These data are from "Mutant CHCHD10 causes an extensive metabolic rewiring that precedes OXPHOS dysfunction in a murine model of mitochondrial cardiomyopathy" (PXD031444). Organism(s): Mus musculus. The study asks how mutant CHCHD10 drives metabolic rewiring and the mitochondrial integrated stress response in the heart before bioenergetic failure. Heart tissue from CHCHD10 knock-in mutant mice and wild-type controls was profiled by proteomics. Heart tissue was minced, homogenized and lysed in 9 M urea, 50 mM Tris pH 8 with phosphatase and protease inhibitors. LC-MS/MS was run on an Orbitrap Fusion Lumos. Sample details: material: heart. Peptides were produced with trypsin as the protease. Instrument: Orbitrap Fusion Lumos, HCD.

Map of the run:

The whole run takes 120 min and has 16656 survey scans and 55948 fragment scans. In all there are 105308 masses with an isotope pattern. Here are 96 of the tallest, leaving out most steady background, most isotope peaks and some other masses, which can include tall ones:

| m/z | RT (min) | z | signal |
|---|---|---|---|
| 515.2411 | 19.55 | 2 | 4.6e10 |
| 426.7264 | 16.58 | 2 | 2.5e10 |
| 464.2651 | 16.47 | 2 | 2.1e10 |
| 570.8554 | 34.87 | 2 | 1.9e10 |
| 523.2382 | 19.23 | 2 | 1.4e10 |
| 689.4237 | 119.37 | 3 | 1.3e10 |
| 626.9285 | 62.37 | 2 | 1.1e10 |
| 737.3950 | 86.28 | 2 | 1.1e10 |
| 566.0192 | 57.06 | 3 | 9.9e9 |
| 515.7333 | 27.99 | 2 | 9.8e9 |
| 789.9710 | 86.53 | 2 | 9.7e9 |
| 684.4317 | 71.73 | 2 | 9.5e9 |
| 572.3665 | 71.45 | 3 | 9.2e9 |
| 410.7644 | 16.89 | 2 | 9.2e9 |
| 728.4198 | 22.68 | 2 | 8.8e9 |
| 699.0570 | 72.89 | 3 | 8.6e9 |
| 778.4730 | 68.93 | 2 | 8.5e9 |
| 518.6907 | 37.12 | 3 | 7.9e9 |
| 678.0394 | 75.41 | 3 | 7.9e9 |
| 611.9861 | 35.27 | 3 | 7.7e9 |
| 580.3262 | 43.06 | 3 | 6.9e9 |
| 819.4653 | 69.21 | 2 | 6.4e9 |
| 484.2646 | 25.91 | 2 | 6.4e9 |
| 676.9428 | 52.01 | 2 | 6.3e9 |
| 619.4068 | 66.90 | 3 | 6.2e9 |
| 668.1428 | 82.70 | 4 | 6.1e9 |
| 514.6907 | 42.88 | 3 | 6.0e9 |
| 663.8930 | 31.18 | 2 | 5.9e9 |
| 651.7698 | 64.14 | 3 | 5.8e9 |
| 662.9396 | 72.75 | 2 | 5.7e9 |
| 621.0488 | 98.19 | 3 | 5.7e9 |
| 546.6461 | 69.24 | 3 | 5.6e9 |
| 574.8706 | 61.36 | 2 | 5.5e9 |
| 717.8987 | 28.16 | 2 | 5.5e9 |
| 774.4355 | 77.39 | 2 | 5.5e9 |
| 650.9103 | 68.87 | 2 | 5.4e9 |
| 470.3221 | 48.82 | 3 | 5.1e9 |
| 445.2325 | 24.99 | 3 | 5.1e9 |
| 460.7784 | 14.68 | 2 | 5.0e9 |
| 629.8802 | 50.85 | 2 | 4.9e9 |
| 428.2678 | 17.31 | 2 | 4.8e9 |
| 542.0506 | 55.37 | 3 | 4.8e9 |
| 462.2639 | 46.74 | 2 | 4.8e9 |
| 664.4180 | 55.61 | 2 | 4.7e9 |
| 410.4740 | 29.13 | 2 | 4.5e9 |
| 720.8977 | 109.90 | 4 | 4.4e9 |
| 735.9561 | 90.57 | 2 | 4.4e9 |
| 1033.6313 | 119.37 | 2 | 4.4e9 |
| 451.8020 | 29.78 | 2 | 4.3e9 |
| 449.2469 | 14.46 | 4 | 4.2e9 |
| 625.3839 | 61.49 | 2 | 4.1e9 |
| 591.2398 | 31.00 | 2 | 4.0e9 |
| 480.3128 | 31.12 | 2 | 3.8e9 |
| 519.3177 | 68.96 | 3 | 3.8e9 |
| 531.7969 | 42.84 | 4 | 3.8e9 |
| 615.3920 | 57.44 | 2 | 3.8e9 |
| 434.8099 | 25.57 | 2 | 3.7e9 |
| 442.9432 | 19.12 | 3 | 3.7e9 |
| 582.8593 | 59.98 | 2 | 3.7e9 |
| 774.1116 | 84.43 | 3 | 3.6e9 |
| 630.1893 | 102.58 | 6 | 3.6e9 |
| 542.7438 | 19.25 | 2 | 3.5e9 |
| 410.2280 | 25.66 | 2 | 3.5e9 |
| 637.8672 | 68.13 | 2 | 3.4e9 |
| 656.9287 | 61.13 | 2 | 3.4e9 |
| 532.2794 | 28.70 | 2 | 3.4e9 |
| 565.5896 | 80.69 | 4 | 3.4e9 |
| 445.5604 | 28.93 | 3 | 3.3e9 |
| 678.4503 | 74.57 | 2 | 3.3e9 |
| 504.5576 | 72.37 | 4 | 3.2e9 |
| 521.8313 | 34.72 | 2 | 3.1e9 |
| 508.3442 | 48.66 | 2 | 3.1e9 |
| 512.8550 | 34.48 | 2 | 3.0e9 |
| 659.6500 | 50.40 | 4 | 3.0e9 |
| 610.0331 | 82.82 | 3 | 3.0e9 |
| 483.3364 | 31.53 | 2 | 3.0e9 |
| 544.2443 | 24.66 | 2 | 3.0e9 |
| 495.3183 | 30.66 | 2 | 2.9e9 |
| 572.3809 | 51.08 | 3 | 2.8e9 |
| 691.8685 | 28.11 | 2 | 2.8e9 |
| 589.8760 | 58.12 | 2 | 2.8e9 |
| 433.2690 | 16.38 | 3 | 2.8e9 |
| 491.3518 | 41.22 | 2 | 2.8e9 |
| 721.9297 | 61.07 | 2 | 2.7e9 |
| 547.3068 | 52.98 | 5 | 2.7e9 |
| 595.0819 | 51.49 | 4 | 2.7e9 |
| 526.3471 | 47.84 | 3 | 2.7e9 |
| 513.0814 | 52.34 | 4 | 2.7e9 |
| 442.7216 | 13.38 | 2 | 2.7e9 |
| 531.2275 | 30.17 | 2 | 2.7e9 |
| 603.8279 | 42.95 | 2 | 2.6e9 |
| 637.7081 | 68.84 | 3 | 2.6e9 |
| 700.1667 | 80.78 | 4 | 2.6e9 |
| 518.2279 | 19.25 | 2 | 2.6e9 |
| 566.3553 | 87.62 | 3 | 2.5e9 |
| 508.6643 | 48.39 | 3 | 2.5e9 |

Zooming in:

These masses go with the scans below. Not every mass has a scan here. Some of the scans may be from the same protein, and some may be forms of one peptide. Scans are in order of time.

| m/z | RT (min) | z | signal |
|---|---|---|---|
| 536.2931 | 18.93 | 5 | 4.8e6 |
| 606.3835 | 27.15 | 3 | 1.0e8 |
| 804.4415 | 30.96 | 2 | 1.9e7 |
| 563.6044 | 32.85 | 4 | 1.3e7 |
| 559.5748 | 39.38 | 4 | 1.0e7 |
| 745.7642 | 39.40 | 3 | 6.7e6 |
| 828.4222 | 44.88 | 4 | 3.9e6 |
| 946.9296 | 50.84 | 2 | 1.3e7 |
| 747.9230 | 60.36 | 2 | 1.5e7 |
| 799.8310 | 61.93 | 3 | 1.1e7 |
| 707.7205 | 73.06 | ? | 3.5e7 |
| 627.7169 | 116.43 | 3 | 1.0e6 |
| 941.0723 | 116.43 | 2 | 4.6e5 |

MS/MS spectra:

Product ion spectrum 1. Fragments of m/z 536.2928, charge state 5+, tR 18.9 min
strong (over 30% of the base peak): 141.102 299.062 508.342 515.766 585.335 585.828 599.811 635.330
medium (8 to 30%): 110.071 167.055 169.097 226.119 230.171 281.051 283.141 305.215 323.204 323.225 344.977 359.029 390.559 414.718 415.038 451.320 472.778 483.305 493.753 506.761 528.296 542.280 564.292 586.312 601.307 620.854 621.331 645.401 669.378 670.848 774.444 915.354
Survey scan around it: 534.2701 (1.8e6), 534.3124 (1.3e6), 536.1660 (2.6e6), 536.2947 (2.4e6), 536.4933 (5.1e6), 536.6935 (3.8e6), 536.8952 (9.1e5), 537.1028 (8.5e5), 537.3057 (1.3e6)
Candidate peptides:
1. (+304.21)-HRDDTTPAAAPAPQGLEHGK(+304.21): very strong, 99%
Identified fragments: 599.811 (b8^2), 635.330 (b9^2), 585.335 (y8^2), 508.342 (y2), 515.766 (b6^2), 141.102 (internal PA-28), 670.848 (b10^2), 645.401 (y3), 110.071 (immonium H), 506.761 (b6-18^2), 451.320 (y1), 169.097 (internal PA), 472.778 (y6^2), 414.718 (b4^2), 226.119 (internal PQ), 283.141 (internal PQG), 528.296 (y7-17^2), 669.378 (y10^2), 390.559 (y8^3), 323.204 (y3^2), 564.292 (b7^2), 620.854 (y9^2), 305.215 (cleaved tag), 774.444 (y4)

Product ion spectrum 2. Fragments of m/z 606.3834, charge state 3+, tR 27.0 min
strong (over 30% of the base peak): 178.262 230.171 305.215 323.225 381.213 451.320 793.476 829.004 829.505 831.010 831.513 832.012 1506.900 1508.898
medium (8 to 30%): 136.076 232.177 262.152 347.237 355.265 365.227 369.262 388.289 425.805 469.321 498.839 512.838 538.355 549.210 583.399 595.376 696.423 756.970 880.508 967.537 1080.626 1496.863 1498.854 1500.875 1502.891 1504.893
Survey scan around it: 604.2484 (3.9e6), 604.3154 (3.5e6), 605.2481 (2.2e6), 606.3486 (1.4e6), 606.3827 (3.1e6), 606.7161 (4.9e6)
Candidate peptides:
1. (+304.21)-K(+304.21)ISSPTGSK(+304.21): very strong, 99%
Identified fragments: 793.476 (y5), 305.215 (cleaved tag), 451.320 (y1), 595.376 (y3), 967.537 (y7), 512.838 (b4^2), 880.508 (y6), 469.321 (b3^2), 369.262 (b1^2), 1080.626 (y8), 538.355 (y2), 696.423 (y4), 425.805 (b2^2)

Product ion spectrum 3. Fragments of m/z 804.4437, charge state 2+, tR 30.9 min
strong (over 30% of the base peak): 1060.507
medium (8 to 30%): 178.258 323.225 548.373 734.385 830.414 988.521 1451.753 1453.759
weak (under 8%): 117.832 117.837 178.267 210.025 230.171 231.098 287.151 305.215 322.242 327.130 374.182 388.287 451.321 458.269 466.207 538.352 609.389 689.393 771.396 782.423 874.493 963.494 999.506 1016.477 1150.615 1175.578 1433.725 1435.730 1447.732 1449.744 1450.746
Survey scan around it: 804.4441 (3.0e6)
Candidate peptides:
1. TEISFRPNDPK(+304.21): weak, 45%
Identified fragments: 1060.507 (b9), 548.373 (y2), 734.385 (b6), 231.098 (b2), 451.321 (y1), 305.215 (cleaved tag), 874.493 (y5), 689.393 (y9^2), 327.130 (internal PND)

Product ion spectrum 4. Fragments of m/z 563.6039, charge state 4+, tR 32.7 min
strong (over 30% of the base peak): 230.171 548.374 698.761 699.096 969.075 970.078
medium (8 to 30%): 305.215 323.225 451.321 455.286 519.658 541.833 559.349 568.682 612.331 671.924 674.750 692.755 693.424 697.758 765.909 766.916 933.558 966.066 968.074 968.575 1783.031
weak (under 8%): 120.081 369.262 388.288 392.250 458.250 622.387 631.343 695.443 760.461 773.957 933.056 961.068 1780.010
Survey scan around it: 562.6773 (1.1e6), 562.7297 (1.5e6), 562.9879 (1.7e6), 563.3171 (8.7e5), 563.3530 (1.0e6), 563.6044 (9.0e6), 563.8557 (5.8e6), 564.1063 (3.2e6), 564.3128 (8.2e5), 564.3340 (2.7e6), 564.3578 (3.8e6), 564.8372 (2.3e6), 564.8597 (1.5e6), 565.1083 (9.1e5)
Candidate peptides:
1. (+304.21)-K(+304.21)GDK(+304.21)TNFPK(+304.21): very strong, 99%
Identified fragments: 548.374 (y2), 451.321 (y1), 559.349 (precursor-17^4), 455.286 (b3^2), 305.215 (cleaved tag), 519.658 (b6^3), 568.682 (b7^3), 671.924 (y6^2), 369.262 (b1^2), 120.081 (immonium F), 695.443 (y3)

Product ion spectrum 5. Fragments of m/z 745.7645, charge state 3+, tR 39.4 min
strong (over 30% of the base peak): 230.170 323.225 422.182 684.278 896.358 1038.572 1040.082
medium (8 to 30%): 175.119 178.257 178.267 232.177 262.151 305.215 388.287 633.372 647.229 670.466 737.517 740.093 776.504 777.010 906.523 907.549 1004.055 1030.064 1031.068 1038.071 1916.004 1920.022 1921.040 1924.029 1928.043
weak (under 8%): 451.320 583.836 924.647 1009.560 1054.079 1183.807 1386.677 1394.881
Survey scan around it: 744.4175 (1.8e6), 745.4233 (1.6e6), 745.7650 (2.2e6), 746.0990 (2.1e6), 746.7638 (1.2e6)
Candidate peptides:
1. (+304.21)-K(+304.21)LGK(+304.21)PDFDC(+57.02)SR: very strong, 99%
Identified fragments: 422.182 (y3), 684.278 (y5), 896.358 (y7), 305.215 (cleaved tag), 737.517 (b1), 175.119 (y1), 777.010 (b6^2 iso1), 907.549 (b8^2), 776.504 (b6^2), 670.466 (b4^2), 740.093 (precursor-17^3), 262.151 (y2)

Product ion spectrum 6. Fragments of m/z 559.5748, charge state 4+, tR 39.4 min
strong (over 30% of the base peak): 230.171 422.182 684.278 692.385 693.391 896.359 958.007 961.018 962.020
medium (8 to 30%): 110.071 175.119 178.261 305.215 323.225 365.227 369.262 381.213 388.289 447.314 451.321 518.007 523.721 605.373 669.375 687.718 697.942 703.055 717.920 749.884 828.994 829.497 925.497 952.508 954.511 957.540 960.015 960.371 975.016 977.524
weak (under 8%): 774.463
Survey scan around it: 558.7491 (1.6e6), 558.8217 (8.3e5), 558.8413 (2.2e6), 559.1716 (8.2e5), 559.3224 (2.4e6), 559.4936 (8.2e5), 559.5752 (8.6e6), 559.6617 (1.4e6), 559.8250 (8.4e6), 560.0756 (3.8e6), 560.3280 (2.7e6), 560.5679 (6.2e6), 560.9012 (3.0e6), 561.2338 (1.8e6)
The same neutral mass as scan 5, in a different charge state and at about the same time. Recurring here: scan 5's y1, y3, y5 and y7.
Candidate peptides:
1. (+304.21)-K(+304.21)LGK(+304.21)PDFDC(+57.02)SR: very strong, 98%
Identified fragments: 684.278 (y5), 422.182 (y3), 896.359 (y7), 518.007 (b6^3), 605.373 (b8^3), 305.215 (cleaved tag), 175.119 (y1), 447.314 (b4^3), 749.884 (y10^2), 369.262 (b1^2)

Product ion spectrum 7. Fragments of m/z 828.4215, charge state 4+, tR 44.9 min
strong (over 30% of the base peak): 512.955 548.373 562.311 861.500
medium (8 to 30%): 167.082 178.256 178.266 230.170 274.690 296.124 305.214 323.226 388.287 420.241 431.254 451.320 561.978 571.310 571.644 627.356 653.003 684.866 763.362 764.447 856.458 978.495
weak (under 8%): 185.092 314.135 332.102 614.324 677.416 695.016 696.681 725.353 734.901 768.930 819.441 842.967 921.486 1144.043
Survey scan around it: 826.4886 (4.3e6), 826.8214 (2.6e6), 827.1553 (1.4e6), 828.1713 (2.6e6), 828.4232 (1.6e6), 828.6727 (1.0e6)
Candidate peptides:
1. (+304.21)-DSAQK(+304.21)DDM(+15.99)IFEDC(+57.02)GNVPSEPK(+304.21): strong, 90%
Identified fragments: 548.373 (y2), 861.500 (y5), 451.320 (y1), 684.866 (b7^2), 274.690 (y2^2), 764.447 (y4), 305.214 (cleaved tag), 296.124 (internal PSE-18), 627.356 (b6^2), 431.254 (y5^2), 420.241 (b1), 167.082 (internal PS-18), 185.092 (internal PS), 314.135 (internal PSE), 677.416 (y3), 332.102 (internal C(+57.02)GN)

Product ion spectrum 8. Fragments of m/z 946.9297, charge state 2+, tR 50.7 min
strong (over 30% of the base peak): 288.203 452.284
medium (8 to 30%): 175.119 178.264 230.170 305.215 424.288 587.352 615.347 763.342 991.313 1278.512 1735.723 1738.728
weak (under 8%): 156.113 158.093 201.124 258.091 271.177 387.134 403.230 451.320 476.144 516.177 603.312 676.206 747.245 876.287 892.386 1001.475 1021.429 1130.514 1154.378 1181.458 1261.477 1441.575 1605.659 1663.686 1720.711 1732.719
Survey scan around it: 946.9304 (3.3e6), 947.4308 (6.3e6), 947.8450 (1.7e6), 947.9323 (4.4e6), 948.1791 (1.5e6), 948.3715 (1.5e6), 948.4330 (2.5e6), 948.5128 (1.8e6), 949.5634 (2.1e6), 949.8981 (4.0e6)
Candidate peptides:
1. (+304.21)-FYPC(+57.02)EEC(+57.02)AEDIR: very strong, 99%
Identified fragments: 288.203 (y2), 452.284 (b1), 615.347 (b2), 175.119 (y1), 1278.512 (y10), 424.288 (a1), 305.215 (cleaved tag), 587.352 (a2), 763.342 (y6), 387.134 (internal PC(+57.02)E), 892.386 (y7), 1441.575 (y11), 516.177 (internal PC(+57.02)EE), 403.230 (y3), 271.177 (y2-17), 258.091 (internal PC(+57.02)), 158.093 (y1-17), 1130.514 (b6), 1605.659 (b10), 1261.477 (y10-17), 603.312 (y5), 476.144 (internal C(+57.02)AED), 1001.475 (b5), 1181.458 (y9), 1021.429 (y8), 676.206 (internal PC(+57.02)EEC(+57.02)), 747.245 (internal PC(+57.02)EEC(+57.02)A)

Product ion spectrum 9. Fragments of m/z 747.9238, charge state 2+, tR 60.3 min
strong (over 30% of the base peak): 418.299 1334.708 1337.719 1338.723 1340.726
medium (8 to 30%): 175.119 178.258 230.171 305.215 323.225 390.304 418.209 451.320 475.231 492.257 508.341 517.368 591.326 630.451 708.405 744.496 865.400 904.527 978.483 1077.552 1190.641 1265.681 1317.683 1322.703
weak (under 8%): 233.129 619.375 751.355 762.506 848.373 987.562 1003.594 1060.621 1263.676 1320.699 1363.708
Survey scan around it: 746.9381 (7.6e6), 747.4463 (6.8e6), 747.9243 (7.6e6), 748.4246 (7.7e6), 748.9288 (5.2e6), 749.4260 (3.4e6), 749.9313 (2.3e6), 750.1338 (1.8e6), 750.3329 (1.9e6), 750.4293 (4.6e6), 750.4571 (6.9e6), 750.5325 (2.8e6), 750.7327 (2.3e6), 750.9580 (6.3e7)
Candidate peptides:
1. (+304.21)-LVLNC(+57.02)VGPYR: very strong, 99%
Identified fragments: 418.299 (b1), 1077.552 (y9), 305.215 (cleaved tag), 475.231 (y4-17), 978.483 (y8), 517.368 (b2), 175.119 (y1), 418.209 (y3-17), 390.304 (a1), 492.257 (y4), 630.451 (b3), 865.400 (y7), 744.496 (b4), 904.527 (b5), 591.326 (y5), 1060.621 (b7), 848.373 (y7-17), 751.355 (y6), 1003.594 (b6)

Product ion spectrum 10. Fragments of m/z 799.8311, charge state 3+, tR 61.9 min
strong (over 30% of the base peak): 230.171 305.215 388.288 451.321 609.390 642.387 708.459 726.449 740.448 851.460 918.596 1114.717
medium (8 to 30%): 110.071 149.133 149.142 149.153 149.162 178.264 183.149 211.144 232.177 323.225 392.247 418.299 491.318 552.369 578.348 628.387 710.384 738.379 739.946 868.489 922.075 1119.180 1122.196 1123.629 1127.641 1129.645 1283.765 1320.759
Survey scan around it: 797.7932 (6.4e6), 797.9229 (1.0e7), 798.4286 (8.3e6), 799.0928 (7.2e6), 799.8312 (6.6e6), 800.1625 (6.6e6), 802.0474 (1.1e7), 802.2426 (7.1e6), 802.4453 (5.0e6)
Candidate peptides:
1. (+304.21)-SVSC(+57.02)LK(+304.21)PVPIVGTK(+304.21): very strong, 99%
Identified fragments: 918.596 (y6), 642.387 (b6^2), 609.390 (y3), 740.448 (b8^2), 451.321 (y1), 305.215 (cleaved tag), 708.459 (y4), 851.460 (b5), 1114.717 (y8), 392.247 (b1), 738.379 (b4), 1283.765 (b6), 552.369 (y2), 183.149 (internal PI-28), 578.348 (b3), 491.318 (b2), 211.144 (internal PI), 710.384 (a4)

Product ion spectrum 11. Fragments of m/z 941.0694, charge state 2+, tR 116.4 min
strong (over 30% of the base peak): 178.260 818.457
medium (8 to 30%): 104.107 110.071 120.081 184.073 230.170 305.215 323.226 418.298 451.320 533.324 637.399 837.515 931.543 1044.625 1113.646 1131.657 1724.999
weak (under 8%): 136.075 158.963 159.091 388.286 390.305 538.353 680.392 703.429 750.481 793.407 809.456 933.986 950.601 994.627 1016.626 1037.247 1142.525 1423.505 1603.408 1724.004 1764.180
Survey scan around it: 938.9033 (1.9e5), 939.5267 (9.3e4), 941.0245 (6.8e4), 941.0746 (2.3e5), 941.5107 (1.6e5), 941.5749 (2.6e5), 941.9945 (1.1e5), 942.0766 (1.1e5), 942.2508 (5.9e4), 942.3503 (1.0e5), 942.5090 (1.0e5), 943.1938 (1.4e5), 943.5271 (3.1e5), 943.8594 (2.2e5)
Candidate peptides:
1. (+304.21)-LDGLDLISIWK(+304.21): very strong, 99%
Identified fragments: 818.457 (b5), 451.320 (y1), 637.399 (y2), 931.543 (b6), 305.215 (cleaved tag), 533.324 (b2), 1044.625 (b7), 837.515 (y4), 1113.646 (b8-18), 1131.657 (b8), 418.298 (b1), 950.601 (y5), 703.429 (b4), 750.481 (y3), 1016.626 (a7), 390.305 (a1), 159.091 (immonium W)

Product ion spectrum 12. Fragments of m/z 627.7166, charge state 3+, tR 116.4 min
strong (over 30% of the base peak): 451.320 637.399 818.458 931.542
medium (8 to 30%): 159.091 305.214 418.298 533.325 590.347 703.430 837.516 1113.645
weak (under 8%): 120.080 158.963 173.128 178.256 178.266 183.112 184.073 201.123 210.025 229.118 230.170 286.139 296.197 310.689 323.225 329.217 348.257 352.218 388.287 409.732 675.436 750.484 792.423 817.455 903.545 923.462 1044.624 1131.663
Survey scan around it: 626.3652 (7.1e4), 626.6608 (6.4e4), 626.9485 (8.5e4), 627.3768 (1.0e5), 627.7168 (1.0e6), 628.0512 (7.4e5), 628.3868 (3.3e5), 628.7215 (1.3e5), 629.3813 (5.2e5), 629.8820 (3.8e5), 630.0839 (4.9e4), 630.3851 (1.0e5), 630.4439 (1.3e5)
The same neutral mass as scan 11, at another charge and at about the same time. The peaks in common include scan 11's b5, b6, b7, b8, y1, y2, y3 and y4.
Candidate peptides:
1. (+304.21)-LDGLDLISIWK(+304.21): very strong, 99%
Identified fragments: 818.458 (b5), 637.399 (y2), 451.320 (y1), 931.542 (b6), 837.516 (y4), 1113.645 (b8-18), 590.347 (b3), 533.325 (b2), 703.430 (b4), 159.091 (immonium W), 305.214 (cleaved tag), 418.298 (b1), 173.128 (internal IS-28), 310.689 (y2-17^2), 750.484 (y3), 201.123 (internal IS), 229.118 (internal LD), 1131.663 (b8), 903.545 (a6), 1044.624 (b7), 675.436 (a4), 183.112 (internal IS-18), 286.139 (internal DGL)

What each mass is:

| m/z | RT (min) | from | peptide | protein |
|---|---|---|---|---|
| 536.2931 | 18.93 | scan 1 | (+304.21)-HRDDTTPAAAPAPQGLEHGK(+304.21) | Gfer |
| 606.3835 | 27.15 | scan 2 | (+304.21)-K(+304.21)ISSPTGSK(+304.21) | Phb2 |
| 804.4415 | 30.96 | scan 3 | TEISFRPNDPK(+304.21) (only a guess) | Atp1b1, if the peptide is right |
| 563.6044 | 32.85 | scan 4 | (+304.21)-K(+304.21)GDK(+304.21)TNFPK(+304.21) | Fkbp3 |
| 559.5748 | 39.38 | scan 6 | (+304.21)-K(+304.21)LGK(+304.21)PDFDC(+57.02)SR | Gfer |
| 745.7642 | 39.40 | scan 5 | (+304.21)-K(+304.21)LGK(+304.21)PDFDC(+57.02)SR | Gfer |
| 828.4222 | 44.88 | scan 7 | (+304.21)-DSAQK(+304.21)DDM(+15.99)IFEDC(+57.02)GNVPSEPK(+304.21) | Atp1b1 |
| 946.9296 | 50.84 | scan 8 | (+304.21)-FYPC(+57.02)EEC(+57.02)AEDIR | Gfer |
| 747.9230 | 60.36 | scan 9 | (+304.21)-LVLNC(+57.02)VGPYR | Sccpdh |
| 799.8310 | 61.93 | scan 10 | (+304.21)-SVSC(+57.02)LK(+304.21)PVPIVGTK(+304.21) | Sccpdh |
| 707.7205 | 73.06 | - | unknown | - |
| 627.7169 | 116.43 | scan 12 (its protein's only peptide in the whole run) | (+304.21)-LDGLDLISIWK(+304.21) | Alpl (rests on one peptide) |
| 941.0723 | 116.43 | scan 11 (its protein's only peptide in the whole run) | (+304.21)-LDGLDLISIWK(+304.21) | Alpl (rests on one peptide) |

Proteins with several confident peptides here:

- Scans 1, 5, 6 and 8: 3 peptides of FAD-linked sulfhydryl oxidase ALR (Gfer, P56213). These scans cover residues 42-61, 132-143 and 173-183 of its 198 residues.
- Scans 9 and 10: 2 peptides of Saccharopine dehydrogenase-like oxidoreductase (Sccpdh, Q8R127). These scans cover residues 94-103 and 215-228 of its 429 residues.